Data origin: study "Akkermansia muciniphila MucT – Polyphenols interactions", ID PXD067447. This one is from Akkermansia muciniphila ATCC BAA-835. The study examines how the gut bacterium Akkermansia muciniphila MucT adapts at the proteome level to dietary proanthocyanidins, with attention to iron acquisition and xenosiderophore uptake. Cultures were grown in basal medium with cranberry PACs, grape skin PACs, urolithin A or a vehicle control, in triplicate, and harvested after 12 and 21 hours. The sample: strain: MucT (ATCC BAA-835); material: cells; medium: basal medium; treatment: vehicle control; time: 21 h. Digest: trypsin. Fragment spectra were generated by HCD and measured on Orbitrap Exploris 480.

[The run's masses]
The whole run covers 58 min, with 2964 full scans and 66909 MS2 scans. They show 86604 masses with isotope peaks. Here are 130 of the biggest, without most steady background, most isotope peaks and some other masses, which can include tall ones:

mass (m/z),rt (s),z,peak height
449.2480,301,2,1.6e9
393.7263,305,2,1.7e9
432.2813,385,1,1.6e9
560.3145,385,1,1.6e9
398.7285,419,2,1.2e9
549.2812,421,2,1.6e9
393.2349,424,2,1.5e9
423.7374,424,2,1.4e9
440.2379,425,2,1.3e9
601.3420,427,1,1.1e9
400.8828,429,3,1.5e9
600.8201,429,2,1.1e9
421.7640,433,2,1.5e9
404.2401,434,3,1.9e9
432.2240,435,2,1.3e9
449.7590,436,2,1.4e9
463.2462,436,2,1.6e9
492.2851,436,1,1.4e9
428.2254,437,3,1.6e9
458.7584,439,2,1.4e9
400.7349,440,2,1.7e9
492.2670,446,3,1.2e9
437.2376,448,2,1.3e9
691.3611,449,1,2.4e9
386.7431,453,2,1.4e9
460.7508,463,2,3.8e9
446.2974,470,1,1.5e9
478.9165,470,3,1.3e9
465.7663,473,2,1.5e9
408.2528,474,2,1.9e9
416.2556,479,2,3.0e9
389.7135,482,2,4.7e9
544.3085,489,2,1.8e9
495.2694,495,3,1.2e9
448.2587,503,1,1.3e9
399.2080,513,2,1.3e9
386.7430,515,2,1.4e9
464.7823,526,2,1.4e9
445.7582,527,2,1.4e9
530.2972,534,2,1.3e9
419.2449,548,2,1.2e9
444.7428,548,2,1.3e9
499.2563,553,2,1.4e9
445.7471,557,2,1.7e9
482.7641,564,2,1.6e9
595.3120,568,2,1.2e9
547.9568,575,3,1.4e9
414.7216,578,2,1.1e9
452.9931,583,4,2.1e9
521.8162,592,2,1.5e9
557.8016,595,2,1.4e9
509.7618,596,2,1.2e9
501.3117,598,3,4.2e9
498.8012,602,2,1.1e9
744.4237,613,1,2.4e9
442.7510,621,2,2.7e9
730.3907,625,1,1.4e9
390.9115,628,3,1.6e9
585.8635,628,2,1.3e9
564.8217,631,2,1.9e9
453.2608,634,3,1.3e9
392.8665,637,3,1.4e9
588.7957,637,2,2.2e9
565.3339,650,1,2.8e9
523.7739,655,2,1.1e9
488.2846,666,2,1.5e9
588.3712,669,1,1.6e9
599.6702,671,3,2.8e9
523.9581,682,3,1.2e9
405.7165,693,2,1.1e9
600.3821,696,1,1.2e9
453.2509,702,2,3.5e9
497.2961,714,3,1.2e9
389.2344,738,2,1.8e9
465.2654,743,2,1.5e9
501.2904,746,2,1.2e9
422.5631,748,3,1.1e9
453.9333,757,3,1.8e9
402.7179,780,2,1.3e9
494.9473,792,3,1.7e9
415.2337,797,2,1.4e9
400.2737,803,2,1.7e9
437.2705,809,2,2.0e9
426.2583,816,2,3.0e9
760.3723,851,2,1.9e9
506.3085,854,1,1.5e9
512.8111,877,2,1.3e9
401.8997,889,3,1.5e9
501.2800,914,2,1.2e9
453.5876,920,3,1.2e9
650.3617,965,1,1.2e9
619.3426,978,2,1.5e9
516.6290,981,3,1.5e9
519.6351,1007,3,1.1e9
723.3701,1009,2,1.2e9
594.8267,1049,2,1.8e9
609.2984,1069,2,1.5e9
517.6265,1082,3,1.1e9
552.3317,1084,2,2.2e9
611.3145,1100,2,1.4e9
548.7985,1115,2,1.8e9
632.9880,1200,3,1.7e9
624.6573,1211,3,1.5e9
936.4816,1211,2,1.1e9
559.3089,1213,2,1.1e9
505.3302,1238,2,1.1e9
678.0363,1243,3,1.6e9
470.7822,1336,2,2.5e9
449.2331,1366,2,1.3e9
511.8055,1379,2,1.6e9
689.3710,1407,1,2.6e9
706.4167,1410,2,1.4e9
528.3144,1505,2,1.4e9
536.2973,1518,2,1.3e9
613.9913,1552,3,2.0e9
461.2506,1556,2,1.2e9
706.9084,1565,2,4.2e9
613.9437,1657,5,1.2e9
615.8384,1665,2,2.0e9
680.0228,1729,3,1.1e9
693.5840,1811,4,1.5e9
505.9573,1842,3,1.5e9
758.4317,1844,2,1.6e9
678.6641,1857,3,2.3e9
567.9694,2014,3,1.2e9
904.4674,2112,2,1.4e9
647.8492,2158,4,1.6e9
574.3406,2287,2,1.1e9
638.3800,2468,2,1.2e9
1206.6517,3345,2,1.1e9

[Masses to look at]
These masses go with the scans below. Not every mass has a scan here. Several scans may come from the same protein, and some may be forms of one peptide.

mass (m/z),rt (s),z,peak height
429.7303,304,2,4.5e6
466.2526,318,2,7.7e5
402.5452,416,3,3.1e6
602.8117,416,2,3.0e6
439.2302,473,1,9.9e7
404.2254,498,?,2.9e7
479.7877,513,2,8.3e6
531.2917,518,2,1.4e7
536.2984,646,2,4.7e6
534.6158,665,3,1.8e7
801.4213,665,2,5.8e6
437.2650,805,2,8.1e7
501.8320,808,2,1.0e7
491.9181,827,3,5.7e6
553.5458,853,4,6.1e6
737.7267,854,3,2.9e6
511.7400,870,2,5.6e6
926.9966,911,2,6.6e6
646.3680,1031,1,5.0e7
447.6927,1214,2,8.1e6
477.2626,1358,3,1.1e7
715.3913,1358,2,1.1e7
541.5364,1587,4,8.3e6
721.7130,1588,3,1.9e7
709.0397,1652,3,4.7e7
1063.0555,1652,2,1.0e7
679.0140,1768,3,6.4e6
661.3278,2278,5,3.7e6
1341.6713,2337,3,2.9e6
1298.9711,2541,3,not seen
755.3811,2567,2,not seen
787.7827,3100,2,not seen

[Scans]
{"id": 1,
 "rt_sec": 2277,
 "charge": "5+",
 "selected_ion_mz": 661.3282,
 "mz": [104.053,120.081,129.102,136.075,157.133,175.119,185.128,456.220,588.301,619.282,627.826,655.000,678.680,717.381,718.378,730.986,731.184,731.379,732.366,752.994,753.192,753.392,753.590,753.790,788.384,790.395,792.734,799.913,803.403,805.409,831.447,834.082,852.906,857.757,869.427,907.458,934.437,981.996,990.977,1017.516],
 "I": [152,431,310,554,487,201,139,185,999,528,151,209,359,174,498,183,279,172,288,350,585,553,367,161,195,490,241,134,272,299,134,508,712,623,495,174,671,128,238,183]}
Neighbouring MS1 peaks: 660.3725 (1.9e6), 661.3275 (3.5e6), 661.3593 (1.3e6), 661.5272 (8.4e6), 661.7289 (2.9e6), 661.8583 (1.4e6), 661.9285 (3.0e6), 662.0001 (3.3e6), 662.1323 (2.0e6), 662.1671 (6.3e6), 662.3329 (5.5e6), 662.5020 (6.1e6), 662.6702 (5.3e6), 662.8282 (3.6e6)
Peak labels:
mz,ion
104.05,imm. M
120.08,imm. F
136.08,imm. Y
157.13,internal-LA-CO
175.12,y1
185.13,internal-LA
456.22,b4
588.30,y10^2
619.28,b5
718.38,y12^2
732.37,b6
788.38,b14^2
790.40,y20^3
799.91,y13^2
803.40,b7
834.08,y21^3
852.91,b15^2
857.76,y22^3
934.44,b8
990.98,b17^2
Proposed sequence: SRPDYLAMAARVEDEYIFPMRDASTNKR - highly likely, 90%
From: Transglutaminase-like domain-containing protein (Amuc_0769, B2UQ69)

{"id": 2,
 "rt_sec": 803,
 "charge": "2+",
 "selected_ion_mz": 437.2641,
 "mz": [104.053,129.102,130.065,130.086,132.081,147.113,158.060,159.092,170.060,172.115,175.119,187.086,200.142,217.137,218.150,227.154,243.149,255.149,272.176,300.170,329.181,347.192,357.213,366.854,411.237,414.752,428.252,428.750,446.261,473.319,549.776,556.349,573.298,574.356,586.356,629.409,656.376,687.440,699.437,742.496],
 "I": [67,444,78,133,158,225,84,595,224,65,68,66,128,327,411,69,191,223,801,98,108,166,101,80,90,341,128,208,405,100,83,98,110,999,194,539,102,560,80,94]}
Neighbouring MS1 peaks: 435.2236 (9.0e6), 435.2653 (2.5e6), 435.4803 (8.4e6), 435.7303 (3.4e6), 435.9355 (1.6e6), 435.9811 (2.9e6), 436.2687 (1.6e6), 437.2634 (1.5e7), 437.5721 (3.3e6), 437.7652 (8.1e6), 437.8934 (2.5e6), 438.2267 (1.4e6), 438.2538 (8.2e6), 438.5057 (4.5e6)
Peak labels:
mz,ion
129.10,y1-H2O
130.09,y1-NH3
147.11,y1
159.09,imm. W
218.15,y2
272.18,a2
300.17,b2
329.18,y3-H2O
347.19,y3
357.21,internal-KVE
411.24,b3-NH3
428.25,y4-H2O
428.75,parent-NH3^2
446.26,y4
556.35,y5-H2O
574.36,y5
656.38,b5
687.44,y6
Proposed sequence: WIKVEAK - almost certain, 99%
From: Tetratricopeptide TPR_2 repeat protein (Amuc_0025, B2UL83)

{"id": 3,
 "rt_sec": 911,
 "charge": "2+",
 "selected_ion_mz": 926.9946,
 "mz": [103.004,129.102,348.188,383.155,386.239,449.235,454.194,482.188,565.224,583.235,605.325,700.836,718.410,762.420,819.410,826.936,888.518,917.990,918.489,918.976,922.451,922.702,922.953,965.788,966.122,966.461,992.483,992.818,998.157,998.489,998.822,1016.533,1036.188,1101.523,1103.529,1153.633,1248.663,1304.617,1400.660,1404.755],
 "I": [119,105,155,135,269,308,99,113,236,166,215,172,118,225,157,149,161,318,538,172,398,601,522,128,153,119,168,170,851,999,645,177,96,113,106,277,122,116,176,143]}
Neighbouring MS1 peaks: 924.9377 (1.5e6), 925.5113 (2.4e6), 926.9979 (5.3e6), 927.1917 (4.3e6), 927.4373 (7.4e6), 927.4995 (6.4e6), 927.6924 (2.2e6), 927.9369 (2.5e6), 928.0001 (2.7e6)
Peak labels:
mz,ion
129.10,y1-H2O
348.19,y4
449.24,y5
605.33,y7
718.41,y8
762.42,y16^2
819.41,b8-H2O
826.94,y17^2
888.52,y10
917.99,parent-H2O^2
918.49,parent-NH3^2
1153.63,y12
1248.66,b12
1404.76,b14
Proposed sequence: SLEAGNKHQGLLGVTGSGK - highly likely, 90%
From: UvrABC system protein B (uvrB, B2ULI9)

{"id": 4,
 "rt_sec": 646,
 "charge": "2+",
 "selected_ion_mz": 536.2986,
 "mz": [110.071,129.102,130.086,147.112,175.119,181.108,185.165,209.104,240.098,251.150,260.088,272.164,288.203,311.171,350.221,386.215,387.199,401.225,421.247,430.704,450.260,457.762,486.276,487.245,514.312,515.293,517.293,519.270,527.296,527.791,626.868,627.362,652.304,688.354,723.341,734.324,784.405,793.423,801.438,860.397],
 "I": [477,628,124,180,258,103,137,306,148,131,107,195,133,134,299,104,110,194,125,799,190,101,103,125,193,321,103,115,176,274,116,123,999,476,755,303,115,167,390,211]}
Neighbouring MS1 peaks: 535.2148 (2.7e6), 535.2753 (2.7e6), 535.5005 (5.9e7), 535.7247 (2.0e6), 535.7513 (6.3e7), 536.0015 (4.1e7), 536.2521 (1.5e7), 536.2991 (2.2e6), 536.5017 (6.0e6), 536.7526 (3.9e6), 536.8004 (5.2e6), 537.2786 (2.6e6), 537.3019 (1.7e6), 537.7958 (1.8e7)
Peak labels:
mz,ion
129.10,y1-H2O
130.09,y1-NH3
147.11,y1
260.09,b3
527.30,parent-H2O^2
527.79,parent-NH3^2
Proposed sequence: SGDYFKVKK - more likely than not, 65% / anything else - less likely, 35%
From: Transglutaminase-like domain-containing protein (Amuc_0769, B2UQ69), if the peptide is right

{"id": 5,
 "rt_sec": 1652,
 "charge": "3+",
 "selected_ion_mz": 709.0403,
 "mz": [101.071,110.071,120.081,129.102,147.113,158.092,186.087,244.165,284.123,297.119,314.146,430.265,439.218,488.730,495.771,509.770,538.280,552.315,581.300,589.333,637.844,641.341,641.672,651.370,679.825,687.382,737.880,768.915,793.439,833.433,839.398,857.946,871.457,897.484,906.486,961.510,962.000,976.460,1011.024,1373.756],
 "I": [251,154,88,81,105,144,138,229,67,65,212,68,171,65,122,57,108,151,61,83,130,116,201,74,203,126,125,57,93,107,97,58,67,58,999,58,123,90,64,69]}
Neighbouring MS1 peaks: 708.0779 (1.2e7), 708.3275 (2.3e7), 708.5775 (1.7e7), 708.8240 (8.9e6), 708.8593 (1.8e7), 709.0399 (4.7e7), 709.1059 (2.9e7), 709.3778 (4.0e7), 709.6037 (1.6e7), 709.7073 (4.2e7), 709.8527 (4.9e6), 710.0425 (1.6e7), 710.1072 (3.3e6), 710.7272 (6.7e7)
Peak labels:
mz,ion
101.07,imm. Q
110.07,imm. H
120.08,imm. F
129.10,y1-H2O
147.11,y1
158.09,a2
186.09,b2
297.12,b3-NH3
314.15,b3
439.22,y3
538.28,y4
651.37,y5
737.88,b12^2
793.44,y12^2
897.48,y14-H2O^2
906.49,y14^2
961.51,y15-H2O^2
962.00,y15-NH3^2
Proposed sequence: NAQPEFMHLRHILVYEK - almost certain, 99%
From: Tetratricopeptide TPR_2 repeat protein (Amuc_0025, B2UL83)
Probably co-isolated: VTAREKGEFIEVDPADVHYMDVSPK [z=4] - y2 244.17, y4 430.27, y7 839.40, b8 871.46, y8 976.46

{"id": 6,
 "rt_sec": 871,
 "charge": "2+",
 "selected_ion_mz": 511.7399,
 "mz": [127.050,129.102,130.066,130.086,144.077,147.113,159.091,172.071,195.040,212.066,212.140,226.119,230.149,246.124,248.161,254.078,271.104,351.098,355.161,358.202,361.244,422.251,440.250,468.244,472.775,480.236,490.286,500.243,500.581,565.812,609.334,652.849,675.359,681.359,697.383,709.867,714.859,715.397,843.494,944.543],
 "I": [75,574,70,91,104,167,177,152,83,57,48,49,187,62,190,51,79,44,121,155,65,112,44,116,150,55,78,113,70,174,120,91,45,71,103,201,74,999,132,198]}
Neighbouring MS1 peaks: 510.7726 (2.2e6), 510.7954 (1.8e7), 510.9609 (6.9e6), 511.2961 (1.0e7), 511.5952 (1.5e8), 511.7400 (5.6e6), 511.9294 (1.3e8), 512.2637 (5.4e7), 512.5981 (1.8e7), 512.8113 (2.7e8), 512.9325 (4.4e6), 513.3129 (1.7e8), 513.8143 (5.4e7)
Peak labels:
mz,ion
129.10,y1-H2O
130.09,y1-NH3
147.11,y1
159.09,imm. W
675.36,y5
Proposed sequence: SEMDWARK - about even, 60% / anything else - about even, 40%
From: Transglutaminase-like domain-containing protein (Amuc_0769, B2UQ69), if the peptide is right
Probably co-isolated: NGGSSWTKPQEITK [z=3] - b2 172.07, y2 248.16, y3 361.24, y4 490.29, y6 715.40, y7 843.49, y8 944.54

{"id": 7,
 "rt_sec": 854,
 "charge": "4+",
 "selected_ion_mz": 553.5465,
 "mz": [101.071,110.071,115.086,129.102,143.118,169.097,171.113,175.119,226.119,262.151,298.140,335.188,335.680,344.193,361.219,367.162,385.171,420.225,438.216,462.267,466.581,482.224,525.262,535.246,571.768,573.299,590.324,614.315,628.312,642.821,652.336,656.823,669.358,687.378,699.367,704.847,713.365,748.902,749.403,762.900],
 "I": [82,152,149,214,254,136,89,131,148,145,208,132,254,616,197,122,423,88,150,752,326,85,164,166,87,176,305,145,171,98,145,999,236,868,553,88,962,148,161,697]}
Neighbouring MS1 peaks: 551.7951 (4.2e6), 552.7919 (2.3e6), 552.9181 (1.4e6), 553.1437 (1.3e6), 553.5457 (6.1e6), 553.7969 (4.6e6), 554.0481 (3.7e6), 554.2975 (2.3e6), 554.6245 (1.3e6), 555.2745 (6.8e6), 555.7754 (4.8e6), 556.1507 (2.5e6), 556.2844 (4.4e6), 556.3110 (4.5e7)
Peak labels:
mz,ion
101.07,imm. Q
110.07,imm. H
143.12,a2
171.11,b2
175.12,y1
226.12,internal-PQ
262.15,y2
335.19,y6-H2O^2
335.68,y6-NH3^2
344.19,y6^2
361.22,y3
438.22,b11^3
462.27,y4
573.30,y5-NH3
590.32,y5
628.31,b10^2
656.82,b11^2
687.38,y6
704.85,b12-NH3^2
713.37,b12^2
762.90,b13^2
Proposed sequence: GIQEKYNREHGIVPQTVSR - almost certain, 99%
From: UvrABC system protein B (uvrB, B2ULI9)

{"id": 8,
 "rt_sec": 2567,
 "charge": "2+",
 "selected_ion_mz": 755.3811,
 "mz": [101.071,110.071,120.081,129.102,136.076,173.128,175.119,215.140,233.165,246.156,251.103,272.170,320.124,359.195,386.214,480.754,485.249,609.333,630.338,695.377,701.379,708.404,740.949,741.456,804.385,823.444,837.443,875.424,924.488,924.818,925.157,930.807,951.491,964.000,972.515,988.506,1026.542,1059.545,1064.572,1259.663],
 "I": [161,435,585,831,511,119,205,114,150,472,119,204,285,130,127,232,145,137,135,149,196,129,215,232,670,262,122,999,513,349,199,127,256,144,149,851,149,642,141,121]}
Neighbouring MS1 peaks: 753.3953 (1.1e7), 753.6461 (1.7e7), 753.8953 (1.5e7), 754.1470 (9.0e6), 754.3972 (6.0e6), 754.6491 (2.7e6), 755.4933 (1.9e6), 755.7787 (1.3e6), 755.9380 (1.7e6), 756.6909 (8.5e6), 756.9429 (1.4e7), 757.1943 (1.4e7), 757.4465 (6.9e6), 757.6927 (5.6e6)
Peak labels:
mz,ion
136.08,imm. Y
175.12,y1
251.10,b2
272.17,y2
320.12,b3-H2O
359.20,internal-SSLA
386.21,y3
630.34,y5
701.38,y6
804.39,y7
875.42,y8
988.51,y9
1059.55,y10
1259.66,y12
Proposed sequence: YSSLALACAMLNPR - almost certain, 99%
From: Transglutaminase-like domain-containing protein (Amuc_0769, B2UQ69)

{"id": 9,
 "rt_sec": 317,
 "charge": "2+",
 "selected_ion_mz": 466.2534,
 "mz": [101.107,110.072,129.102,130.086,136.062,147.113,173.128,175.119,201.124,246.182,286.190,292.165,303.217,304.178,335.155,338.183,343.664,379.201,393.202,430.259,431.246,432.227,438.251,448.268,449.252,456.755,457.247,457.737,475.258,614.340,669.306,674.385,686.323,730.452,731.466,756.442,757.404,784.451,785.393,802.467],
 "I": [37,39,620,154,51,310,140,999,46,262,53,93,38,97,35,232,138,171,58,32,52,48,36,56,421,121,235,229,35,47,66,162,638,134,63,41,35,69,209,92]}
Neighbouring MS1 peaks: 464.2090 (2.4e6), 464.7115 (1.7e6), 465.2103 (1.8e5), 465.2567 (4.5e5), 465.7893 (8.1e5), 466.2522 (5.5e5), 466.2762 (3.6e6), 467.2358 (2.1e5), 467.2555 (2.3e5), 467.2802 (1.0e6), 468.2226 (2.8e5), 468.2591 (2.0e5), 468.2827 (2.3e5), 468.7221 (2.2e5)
Peak labels: nothing assigned
Proposed sequence: none found

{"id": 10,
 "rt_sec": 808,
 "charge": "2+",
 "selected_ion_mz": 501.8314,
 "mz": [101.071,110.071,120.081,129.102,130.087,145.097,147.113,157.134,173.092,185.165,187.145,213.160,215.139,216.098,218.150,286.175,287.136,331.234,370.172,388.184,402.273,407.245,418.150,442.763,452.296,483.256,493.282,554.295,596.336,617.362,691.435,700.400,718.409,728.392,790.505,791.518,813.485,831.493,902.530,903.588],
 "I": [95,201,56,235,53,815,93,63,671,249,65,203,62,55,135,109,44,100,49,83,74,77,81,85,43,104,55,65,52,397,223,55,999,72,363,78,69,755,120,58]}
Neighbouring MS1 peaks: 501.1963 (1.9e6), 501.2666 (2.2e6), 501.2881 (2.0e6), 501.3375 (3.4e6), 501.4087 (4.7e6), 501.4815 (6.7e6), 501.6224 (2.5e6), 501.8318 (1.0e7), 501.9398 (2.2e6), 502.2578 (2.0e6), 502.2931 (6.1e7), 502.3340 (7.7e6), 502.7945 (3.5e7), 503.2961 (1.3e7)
Peak labels:
mz,ion
129.10,y1-H2O
130.09,y1-NH3
147.11,y1
185.17,a2
213.16,b2
452.30,y8^2
691.44,y6
790.51,y7
903.59,y8
Proposed sequence: VLVTTLTKK - almost certain, 99%
From: UvrABC system protein B (uvrB, B2ULI9)
Probably co-isolated: TALTNTAIAK [z=2] - b2 173.09, y2 218.15, b3 286.18, y3 331.23, y4 402.27, y6 617.36, y7 718.41, y8 831.49, y9 902.53

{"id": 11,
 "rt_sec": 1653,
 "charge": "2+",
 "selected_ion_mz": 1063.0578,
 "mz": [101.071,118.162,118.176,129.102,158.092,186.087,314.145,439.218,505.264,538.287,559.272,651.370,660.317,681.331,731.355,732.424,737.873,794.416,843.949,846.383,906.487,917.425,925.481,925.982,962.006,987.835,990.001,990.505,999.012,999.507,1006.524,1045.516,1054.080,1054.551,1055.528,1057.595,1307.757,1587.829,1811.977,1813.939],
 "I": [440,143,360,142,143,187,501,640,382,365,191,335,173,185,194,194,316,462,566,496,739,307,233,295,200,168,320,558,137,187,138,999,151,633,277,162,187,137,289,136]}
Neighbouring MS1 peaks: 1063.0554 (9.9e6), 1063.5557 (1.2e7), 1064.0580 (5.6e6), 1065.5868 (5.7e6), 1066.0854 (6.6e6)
Same neutral mass as scan 5, in a different charge state and at about the same time. Recurring here: that scan's b2, b3, b12^2, y3, y4, y5 and y14^2.
Peak labels:
mz,ion
101.07,imm. Q
129.10,y1-H2O
158.09,a2
186.09,b2
314.15,b3
439.22,y3
505.26,internal-LVYE
538.29,y4
651.37,y5
681.33,b11^2
737.87,b12^2
794.42,b13^2
843.95,b14^2
906.49,y14^2
925.48,b15^2
925.98,b15^2 M+1
962.01,y15-NH3^2
990.00,b16^2
990.51,b16^2 M+1
1054.55,parent-NH3^2
1307.76,y10
1587.83,b13
1811.98,y14
Proposed sequence: NAQPEFMHLRHILVYEK - almost certain, 99%
From: Tetratricopeptide TPR_2 repeat protein (Amuc_0025, B2UL83)

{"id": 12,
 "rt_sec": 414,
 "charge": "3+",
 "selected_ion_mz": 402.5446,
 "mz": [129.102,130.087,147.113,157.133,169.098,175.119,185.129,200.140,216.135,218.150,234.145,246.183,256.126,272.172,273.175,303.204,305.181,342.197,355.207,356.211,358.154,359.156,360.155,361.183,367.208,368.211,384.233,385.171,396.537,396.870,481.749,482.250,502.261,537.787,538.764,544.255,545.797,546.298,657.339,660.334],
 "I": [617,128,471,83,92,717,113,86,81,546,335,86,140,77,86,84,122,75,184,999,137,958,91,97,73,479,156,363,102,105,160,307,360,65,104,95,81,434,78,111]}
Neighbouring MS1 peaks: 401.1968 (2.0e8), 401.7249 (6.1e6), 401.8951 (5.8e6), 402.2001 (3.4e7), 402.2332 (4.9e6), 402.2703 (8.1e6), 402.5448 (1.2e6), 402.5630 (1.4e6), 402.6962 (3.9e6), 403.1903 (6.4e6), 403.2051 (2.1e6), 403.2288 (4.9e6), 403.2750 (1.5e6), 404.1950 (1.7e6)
Peak labels:
mz,ion
175.12,y1
356.21,b6-H2O^2
361.18,y3
396.54,parent-NH3^3
396.87,parent-NH3^3 M+1
538.76,y9^2
Proposed sequence: KLEKETDEGR selected as M+1 - less likely, 30% / anything else - more likely than not, 70%
From: Transglutaminase-like domain-containing protein (Amuc_0769, B2UQ69), if the peptide is right

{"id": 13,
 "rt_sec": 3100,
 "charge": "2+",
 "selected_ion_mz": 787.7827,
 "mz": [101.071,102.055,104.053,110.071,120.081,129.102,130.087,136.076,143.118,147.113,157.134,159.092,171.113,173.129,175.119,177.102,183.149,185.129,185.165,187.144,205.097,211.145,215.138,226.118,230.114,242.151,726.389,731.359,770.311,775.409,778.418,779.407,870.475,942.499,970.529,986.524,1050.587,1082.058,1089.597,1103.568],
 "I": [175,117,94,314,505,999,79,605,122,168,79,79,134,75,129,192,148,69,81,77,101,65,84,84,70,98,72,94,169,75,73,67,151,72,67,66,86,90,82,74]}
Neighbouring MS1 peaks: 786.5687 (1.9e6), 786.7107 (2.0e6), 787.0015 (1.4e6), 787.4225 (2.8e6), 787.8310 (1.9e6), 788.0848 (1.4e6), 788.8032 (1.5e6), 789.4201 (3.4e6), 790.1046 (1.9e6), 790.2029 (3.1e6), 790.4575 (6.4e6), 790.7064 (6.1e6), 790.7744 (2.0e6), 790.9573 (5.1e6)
Peak labels: nothing assigned
Proposed sequence: unidentified

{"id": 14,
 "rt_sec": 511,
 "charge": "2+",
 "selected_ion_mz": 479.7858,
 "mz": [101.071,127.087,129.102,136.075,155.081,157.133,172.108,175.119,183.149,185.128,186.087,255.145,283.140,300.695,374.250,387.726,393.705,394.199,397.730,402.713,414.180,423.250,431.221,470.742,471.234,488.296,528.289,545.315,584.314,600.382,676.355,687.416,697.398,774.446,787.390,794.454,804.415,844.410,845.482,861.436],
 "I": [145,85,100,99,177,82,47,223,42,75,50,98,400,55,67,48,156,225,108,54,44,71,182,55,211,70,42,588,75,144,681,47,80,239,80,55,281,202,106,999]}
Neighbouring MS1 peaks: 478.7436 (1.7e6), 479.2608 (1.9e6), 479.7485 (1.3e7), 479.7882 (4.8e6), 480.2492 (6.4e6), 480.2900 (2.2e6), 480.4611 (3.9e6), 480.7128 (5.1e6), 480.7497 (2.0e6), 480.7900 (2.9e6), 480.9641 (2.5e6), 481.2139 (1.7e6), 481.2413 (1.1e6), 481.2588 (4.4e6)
Peak labels:
mz,ion
157.13,a2
175.12,y1
185.13,b2
300.70,y5^2
387.73,y7^2
600.38,y5
687.42,y6
774.45,y7
845.48,y8
Proposed sequence: IASSPSKLR - almost certain, 99%
From: Transglutaminase-like domain-containing protein (Amuc_0769, B2UQ69)

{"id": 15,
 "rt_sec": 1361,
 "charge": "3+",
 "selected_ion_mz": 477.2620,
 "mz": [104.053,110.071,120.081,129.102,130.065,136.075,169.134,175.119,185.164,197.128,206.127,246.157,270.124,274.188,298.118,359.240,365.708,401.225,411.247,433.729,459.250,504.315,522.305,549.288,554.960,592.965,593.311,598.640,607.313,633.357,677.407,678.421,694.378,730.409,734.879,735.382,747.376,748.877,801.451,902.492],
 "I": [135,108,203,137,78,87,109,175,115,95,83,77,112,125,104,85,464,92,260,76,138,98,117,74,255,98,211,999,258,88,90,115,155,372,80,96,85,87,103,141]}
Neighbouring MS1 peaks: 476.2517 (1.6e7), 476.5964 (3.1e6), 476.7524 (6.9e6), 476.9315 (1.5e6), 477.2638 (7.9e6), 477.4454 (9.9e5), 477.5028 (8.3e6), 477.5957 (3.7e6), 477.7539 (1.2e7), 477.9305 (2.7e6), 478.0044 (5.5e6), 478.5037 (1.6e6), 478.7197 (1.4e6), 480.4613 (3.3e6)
Peak labels:
mz,ion
129.10,y1-H2O
298.12,b2-H2O
365.71,y7^2
401.23,y8^2
504.32,y5
633.36,y6
730.41,y7
801.45,y8
902.49,y9
Proposed sequence: EWVITAPEGTKAK - highly likely, 90%
From: Tetratricopeptide TPR_2 repeat protein (Amuc_0025, B2UL83)

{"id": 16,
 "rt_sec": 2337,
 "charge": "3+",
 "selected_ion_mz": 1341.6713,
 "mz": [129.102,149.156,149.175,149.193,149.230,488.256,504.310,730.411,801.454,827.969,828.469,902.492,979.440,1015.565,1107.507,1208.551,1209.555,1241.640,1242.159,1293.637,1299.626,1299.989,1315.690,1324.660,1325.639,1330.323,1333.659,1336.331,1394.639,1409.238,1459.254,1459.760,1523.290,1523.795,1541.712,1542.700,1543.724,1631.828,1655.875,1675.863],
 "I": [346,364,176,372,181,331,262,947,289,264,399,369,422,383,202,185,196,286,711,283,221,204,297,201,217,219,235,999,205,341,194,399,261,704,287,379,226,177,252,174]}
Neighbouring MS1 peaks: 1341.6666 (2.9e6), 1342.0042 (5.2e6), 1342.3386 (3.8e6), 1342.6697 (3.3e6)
Against scan 15, the neutral mass is about 2593.23 Da heavier. Recurring here: that scan's y5, y7, y8 and y9.
Peak labels:
mz,ion
129.10,y1-H2O
488.26,b4
504.31,y5
730.41,y7
801.45,y8
827.97,y15^2
828.47,y15^2 M+1
902.49,y9
979.44,b9
1015.57,y10
1107.51,b11
1208.55,b12
1209.56,b12 M+1
1241.64,y23^2
1394.64,b13
1541.71,b14
Proposed sequence: KMEVSTSTDGATWFPLAATENMPKEWVITAPEGTKAK - highly likely, 90%
From: Tetratricopeptide TPR_2 repeat protein (Amuc_0025, B2UL83)

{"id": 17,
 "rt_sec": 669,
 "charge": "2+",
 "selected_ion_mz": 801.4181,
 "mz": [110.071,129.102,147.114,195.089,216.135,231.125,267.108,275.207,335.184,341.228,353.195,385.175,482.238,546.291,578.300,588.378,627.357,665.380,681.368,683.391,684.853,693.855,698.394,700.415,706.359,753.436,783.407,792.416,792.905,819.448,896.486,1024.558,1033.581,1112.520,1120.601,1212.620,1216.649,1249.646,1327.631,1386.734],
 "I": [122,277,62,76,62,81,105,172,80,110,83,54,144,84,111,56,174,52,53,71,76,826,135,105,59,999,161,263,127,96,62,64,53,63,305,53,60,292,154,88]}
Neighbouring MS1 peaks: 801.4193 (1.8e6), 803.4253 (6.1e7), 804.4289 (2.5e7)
Peak labels:
mz,ion
110.07,imm. H
129.10,y1-H2O
147.11,y1
216.14,b2
267.11,internal-HE
275.21,y2
335.18,b3-H2O
353.20,b3
482.24,b4
578.30,y5
684.85,y12-H2O^2
693.86,y12^2
706.36,y6
783.41,b7
792.42,parent-H2O^2
792.91,parent-NH3^2
819.45,y7
896.49,b8
1024.56,b9
1033.58,y9
1120.60,y10
1212.62,b11
1249.65,y11
1327.63,b12
1386.73,y12
Proposed sequence: SKHESTLLQGMDKK - almost certain, 99%
From: Transglutaminase-like domain-containing protein (Amuc_0769, B2UQ69)

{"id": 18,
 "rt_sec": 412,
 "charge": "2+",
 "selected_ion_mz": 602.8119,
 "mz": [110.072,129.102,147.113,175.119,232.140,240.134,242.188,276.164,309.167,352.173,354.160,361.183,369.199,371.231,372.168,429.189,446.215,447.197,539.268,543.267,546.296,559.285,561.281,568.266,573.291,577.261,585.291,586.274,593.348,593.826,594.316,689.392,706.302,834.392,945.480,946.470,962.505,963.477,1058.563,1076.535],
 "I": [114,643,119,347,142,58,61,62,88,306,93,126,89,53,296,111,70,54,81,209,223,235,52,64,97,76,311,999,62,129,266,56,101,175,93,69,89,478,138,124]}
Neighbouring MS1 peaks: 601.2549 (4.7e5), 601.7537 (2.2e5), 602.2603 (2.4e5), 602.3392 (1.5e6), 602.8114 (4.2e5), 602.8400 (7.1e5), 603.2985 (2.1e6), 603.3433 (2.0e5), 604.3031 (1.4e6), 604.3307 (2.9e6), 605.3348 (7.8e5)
Peak labels:
mz,ion
175.12,y1
232.14,y2
242.19,b2
361.18,y3
371.23,b3
577.26,y5
706.30,y6
834.39,y7
1076.54,y9
Proposed sequence: KLEKETDEGR - almost certain, 99%
From: Transglutaminase-like domain-containing protein (Amuc_0769, B2UQ69)

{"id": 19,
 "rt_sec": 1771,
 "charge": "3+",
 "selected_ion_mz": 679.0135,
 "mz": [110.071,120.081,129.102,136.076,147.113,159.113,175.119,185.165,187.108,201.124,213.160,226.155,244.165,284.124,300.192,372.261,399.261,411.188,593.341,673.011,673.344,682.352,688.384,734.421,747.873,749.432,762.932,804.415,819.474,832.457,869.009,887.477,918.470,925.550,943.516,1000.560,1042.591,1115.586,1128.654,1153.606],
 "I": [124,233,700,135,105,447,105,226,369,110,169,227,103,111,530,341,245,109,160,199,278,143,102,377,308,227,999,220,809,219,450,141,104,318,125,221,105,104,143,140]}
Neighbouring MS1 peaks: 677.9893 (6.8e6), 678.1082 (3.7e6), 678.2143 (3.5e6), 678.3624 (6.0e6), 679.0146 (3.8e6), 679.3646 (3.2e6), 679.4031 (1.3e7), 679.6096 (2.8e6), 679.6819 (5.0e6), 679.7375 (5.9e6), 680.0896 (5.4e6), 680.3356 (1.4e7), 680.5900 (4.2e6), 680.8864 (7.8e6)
Peak labels:
mz,ion
136.08,imm. Y
175.12,y1
411.19,b4-NH3
593.34,y5
673.01,parent-H2O^3
673.34,parent-NH3^3
682.35,y13^2
747.87,y14^2
749.43,y7
804.42,y15^2
918.47,y17^2
Proposed sequence: QADLLMENGDKAGVAALYR - highly likely, 90%
From: Transglutaminase-like domain-containing protein (Amuc_0769, B2UQ69)
Probably co-isolated: SVIVIGPELKLNQCGLPKK [z=3] - y1 147.11, b2 187.11, b3 300.19, y3 372.26, b4 399.26, y8 887.48, y9 1000.56, y10 1128.65

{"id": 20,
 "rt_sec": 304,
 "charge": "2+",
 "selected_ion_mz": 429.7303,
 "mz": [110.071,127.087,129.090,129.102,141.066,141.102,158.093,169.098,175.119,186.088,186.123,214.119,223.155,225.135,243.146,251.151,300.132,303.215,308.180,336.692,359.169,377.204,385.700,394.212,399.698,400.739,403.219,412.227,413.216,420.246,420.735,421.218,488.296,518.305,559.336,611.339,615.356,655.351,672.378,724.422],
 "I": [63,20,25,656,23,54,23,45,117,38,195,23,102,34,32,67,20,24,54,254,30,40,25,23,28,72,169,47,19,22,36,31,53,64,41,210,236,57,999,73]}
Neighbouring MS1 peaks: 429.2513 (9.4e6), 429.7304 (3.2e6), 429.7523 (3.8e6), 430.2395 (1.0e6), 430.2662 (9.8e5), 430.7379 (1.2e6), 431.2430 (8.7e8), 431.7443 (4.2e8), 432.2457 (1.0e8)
Peak labels:
mz,ion
129.10,y1-H2O
158.09,a2
186.09,b2
300.13,b3
303.22,y2
385.70,y7-NH3^2
394.21,y7^2
421.22,parent-NH3^2
488.30,y4
559.34,y5
Proposed sequence: ANNAANRK - highly likely, 90%
From: Transglutaminase-like domain-containing protein (Amuc_0769, B2UQ69)
Probably co-isolated: GKGPSQKR [z=2] - y1 175.12, b2 186.12, b3 243.15, y4 518.31, y5 615.36, y6 672.38

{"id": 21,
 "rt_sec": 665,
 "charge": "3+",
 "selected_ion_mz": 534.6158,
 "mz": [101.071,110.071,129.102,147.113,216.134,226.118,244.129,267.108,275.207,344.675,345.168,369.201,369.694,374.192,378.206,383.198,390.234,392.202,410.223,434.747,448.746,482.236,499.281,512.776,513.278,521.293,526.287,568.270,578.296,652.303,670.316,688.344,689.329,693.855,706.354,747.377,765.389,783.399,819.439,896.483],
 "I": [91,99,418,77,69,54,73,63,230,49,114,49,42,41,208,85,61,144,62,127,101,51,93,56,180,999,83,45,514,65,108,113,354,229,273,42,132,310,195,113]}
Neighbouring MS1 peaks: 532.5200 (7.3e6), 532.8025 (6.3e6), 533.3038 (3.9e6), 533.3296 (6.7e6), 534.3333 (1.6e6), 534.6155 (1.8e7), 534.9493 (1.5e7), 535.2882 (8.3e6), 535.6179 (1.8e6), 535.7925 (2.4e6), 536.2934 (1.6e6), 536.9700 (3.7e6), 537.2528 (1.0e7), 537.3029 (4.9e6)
Same neutral mass as scan 17, at another charge and at about the same time. The peaks in common include that scan's b7, b8, y1, y2, y5, y6, y7 and y12^2.
Peak labels:
mz,ion
101.07,imm. Q
110.07,imm. H
129.10,y1-H2O
147.11,y1
216.13,b2
244.13,internal-DK
267.11,internal-HE
275.21,y2
344.68,y6-H2O^2
345.17,y6-NH3^2
383.20,b7-H2O^2
390.23,y3
392.20,b7^2
410.22,y7^2
448.75,b8^2
482.24,b4
512.78,b9^2
578.30,y5
652.30,b6-H2O
670.32,b6
688.34,y6-H2O
689.33,y6-NH3
693.86,y12^2
706.35,y6
765.39,b7-H2O
783.40,b7
819.44,y7
896.48,b8
Proposed sequence: SKHESTLLQGMDKK - almost certain, 99%
From: Transglutaminase-like domain-containing protein (Amuc_0769, B2UQ69)

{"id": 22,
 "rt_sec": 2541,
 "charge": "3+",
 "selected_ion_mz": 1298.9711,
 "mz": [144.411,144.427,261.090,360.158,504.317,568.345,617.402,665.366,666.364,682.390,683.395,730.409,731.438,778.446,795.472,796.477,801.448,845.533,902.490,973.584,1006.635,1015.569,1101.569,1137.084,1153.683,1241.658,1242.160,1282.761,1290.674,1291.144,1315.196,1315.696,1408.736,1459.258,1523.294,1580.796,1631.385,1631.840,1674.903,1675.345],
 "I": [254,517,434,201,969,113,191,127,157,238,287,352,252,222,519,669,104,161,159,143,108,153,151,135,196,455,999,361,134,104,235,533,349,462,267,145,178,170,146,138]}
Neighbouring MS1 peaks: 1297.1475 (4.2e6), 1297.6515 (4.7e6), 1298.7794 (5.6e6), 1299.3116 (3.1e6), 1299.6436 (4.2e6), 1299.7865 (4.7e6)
Compared with scan 16, this peptide measures about 128.10 Da lighter. Recurring here: that scan's y5, y7, y8, y9, y10 and y23^2. Moved by the same mass: scan 16's b4 to 360.16 (b3 here).
Peak labels:
mz,ion
261.09,b2
360.16,b3
504.32,y5
730.41,y7
801.45,y8
902.49,y9
1015.57,y10
1241.66,y23^2
1242.16,y23^2 M+1
1315.20,y24^2
1315.70,y24^2 M+1
Proposed sequence: MEVSTSTDGATWFPLAATENMPKEWVITAPEGTKAK - highly likely, 90%
From: Tetratricopeptide TPR_2 repeat protein (Amuc_0025, B2UL83)

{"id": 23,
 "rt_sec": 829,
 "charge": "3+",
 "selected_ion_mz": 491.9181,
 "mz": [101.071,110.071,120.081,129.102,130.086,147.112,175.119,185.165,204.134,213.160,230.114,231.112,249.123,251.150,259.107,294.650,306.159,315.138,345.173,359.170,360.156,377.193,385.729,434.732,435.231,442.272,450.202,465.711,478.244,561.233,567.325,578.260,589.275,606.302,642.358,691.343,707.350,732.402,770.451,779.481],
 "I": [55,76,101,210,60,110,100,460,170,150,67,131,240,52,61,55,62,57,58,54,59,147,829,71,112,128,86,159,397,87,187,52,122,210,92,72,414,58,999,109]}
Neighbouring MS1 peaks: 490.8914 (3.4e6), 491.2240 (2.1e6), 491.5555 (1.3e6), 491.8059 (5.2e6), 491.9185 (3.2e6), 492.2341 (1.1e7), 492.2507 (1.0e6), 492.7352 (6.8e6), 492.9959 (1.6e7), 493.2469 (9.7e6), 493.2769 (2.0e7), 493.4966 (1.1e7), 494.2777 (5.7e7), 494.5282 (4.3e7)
Compared with scan 17, the neutral mass is about 128.09 Da lighter. Recurring here: that scan's y1. Shifted by that mass: scan 17's y5 to 450.20 (y4 here), y6 to 578.26 (y5 here), y7 to 691.34 (y6 here).
Peak labels:
mz,ion
101.07,imm. Q
110.07,imm. H
129.10,y1-H2O
130.09,y1-NH3
147.11,y1
450.20,y4
561.23,y5-NH3
578.26,y5
691.34,y6
Proposed sequence: SKHESTLLQGMDK - highly likely, 90%
From: Transglutaminase-like domain-containing protein (Amuc_0769, B2UQ69)
Probably co-isolated: EFTQTAMR [z=2] - y1 175.12, y2 306.16, y3 377.19, y4 478.24, y5 606.30, y6 707.35

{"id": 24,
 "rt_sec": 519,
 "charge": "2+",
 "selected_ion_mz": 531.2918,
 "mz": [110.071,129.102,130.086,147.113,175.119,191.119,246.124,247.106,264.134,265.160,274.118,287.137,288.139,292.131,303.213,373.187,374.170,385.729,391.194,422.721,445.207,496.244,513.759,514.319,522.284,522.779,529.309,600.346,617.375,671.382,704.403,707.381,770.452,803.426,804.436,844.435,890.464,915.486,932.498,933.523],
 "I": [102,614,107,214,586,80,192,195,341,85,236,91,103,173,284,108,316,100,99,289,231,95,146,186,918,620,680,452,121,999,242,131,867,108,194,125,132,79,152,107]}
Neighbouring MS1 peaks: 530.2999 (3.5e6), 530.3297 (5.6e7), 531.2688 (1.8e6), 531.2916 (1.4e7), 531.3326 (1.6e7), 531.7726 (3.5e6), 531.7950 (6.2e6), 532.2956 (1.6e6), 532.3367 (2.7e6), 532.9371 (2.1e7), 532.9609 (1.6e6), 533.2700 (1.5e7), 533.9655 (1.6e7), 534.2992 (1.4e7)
Peak labels:
mz,ion
175.12,y1
264.13,a2
265.16,y4^2
274.12,b2-H2O
292.13,b2
303.21,y2
373.19,b3-H2O
374.17,b3-NH3
385.73,y7^2
391.19,b3
445.21,b4-NH3
522.28,parent-H2O^2
522.78,parent-NH3^2
529.31,y4
600.35,y5
671.38,y6
770.45,y7
933.52,y8
Proposed sequence: QYVAAPEKR - almost certain, 99%
From: UvrABC system protein B (uvrB, B2ULI9)

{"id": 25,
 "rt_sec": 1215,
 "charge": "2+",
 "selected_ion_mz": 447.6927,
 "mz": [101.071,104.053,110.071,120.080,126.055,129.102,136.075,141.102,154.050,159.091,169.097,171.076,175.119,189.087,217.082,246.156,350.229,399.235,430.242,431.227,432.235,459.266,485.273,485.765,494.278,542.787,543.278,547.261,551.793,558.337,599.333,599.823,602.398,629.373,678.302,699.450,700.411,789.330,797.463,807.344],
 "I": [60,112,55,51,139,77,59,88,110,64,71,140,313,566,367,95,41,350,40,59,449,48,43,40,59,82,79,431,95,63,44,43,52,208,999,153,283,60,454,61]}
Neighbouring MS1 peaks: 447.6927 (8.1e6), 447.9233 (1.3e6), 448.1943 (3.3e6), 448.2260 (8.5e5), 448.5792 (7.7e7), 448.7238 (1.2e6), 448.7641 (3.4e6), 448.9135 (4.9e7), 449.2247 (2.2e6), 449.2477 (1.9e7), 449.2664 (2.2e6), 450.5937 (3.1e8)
Peak labels:
mz,ion
104.05,imm. M
159.09,imm. W
175.12,y1
189.09,a2
217.08,b2
246.16,y2
432.24,y3
547.26,y4
678.30,y5
789.33,y6-H2O
807.34,y6
Proposed sequence: SEMDWAR - almost certain, 99%
From: Transglutaminase-like domain-containing protein (Amuc_0769, B2UQ69)

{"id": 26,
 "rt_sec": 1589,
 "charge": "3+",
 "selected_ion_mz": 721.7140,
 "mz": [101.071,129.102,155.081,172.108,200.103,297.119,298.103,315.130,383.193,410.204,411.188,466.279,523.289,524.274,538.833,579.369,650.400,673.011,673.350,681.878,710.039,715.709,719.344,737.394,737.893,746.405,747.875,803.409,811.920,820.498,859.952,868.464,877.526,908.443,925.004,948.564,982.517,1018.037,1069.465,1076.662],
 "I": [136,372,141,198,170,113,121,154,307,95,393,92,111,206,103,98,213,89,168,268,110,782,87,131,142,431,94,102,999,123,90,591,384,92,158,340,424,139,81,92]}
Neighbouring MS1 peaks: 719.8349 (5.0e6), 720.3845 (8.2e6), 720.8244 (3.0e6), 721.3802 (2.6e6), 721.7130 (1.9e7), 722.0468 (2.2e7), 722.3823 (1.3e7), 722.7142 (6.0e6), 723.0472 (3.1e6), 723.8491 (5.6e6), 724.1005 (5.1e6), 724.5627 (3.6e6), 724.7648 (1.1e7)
Compared with scan 19, this peptide measures about 128.10 Da heavier. Shifted by that mass, divided by the ion's charge: scan 19's y7 to 877.53 (y8 here), y13^2 to 746.41 (y14^2 here), y14^2 to 811.92 (y15^2 here), y15^2 to 868.46 (y16^2 here), y17^2 to 982.52 (y18^2 here).
Peak labels:
mz,ion
101.07,a1
129.10,y1-H2O
172.11,a2
200.10,b2
297.12,b3-H2O
298.10,b3-NH3
315.13,b3
410.20,b4-H2O
411.19,b4-NH3
466.28,y3
523.29,b5-H2O
524.27,b5-NH3
538.83,y10^2
650.40,y5
681.88,y13^2
715.71,parent-H2O^3
737.39,y14-H2O^2
737.89,y14-NH3^2
746.41,y14^2
803.41,y15-NH3^2
811.92,y15^2
820.50,y7
859.95,y16-NH3^2
868.46,y16^2
877.53,y8
925.00,y17^2
948.56,y9
982.52,y18^2
1018.04,y19^2
1069.47,b10-H2O
1076.66,y10
Proposed sequence: QADLLMENGDKAGVAALYRK - almost certain, 99%
From: Transglutaminase-like domain-containing protein (Amuc_0769, B2UQ69)

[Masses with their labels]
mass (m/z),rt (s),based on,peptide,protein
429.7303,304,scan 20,ANNAANRK,Transglutaminase-like domain-containing protein (B2UQ69)
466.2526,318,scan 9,unlabelled,-
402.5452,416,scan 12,KLEKETDEGR selected as M+1 (only a guess),"Transglutaminase-like domain-containing protein (B2UQ69), if the peptide is right"
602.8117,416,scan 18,KLEKETDEGR,Transglutaminase-like domain-containing protein (B2UQ69)
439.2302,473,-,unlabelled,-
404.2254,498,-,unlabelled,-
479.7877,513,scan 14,IASSPSKLR,Transglutaminase-like domain-containing protein (B2UQ69)
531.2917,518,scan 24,QYVAAPEKR,uvrB
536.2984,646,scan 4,SGDYFKVKK (uncertain),"Transglutaminase-like domain-containing protein (B2UQ69), if the peptide is right"
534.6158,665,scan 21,SKHESTLLQGMDKK,Transglutaminase-like domain-containing protein (B2UQ69)
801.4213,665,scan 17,SKHESTLLQGMDKK,Transglutaminase-like domain-containing protein (B2UQ69)
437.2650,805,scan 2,WIKVEAK,Tetratricopeptide TPR_2 repeat protein (B2UL83)
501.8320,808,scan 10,VLVTTLTKK,uvrB
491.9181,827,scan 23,SKHESTLLQGMDK,Transglutaminase-like domain-containing protein (B2UQ69)
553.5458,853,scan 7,GIQEKYNREHGIVPQTVSR,uvrB
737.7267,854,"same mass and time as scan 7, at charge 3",GIQEKYNREHGIVPQTVSR,uvrB
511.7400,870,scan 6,SEMDWARK (uncertain),"Transglutaminase-like domain-containing protein (B2UQ69), if the peptide is right"
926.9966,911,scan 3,SLEAGNKHQGLLGVTGSGK,uvrB
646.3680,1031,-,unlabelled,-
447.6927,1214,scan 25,SEMDWAR,Transglutaminase-like domain-containing protein (B2UQ69)
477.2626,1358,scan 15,EWVITAPEGTKAK,Tetratricopeptide TPR_2 repeat protein (B2UL83)
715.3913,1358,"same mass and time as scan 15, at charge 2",EWVITAPEGTKAK,Tetratricopeptide TPR_2 repeat protein (B2UL83)
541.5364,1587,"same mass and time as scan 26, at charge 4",QADLLMENGDKAGVAALYRK,Transglutaminase-like domain-containing protein (B2UQ69)
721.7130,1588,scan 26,QADLLMENGDKAGVAALYRK,Transglutaminase-like domain-containing protein (B2UQ69)
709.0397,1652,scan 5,NAQPEFMHLRHILVYEK,Tetratricopeptide TPR_2 repeat protein (B2UL83)
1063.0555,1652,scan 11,NAQPEFMHLRHILVYEK,Tetratricopeptide TPR_2 repeat protein (B2UL83)
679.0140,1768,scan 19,QADLLMENGDKAGVAALYR,Transglutaminase-like domain-containing protein (B2UQ69)
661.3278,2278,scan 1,SRPDYLAMAARVEDEYIFPMRDASTNKR,Transglutaminase-like domain-containing protein (B2UQ69)
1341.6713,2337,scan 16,KMEVSTSTDGATWFPLAATENMPKEWVITAPEGTKAK,Tetratricopeptide TPR_2 repeat protein (B2UL83)
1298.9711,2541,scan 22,MEVSTSTDGATWFPLAATENMPKEWVITAPEGTKAK,Tetratricopeptide TPR_2 repeat protein (B2UL83)
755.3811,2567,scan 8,YSSLALACAMLNPR,Transglutaminase-like domain-containing protein (B2UQ69)
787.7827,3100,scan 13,unlabelled,-

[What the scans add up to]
- Scans 1, 8, 14, 17, 18, 19, 20, 21, 23, 25 and 26: 10 peptides of Transglutaminase-like domain-containing protein (Amuc_0769, B2UQ69). These scans cover residues 149-156, 287-309, 362-368, 477-490, 568-595, 603-612 and 623-642 of its 742 residues. Scans 4, 6 and 12 may belong here too.
- Scans 2, 5, 11, 15, 16 and 22: 5 peptides of Tetratricopeptide TPR_2 repeat protein (Amuc_0025, B2UL83). These scans cover residues 717-777 of its 777 residues.
- Scans 3, 7, 10 and 24: 4 peptides of UvrABC system protein B (uvrB, B2ULI9). These scans cover residues 26-44, 247-255, 503-511 and 627-645 of its 715 residues.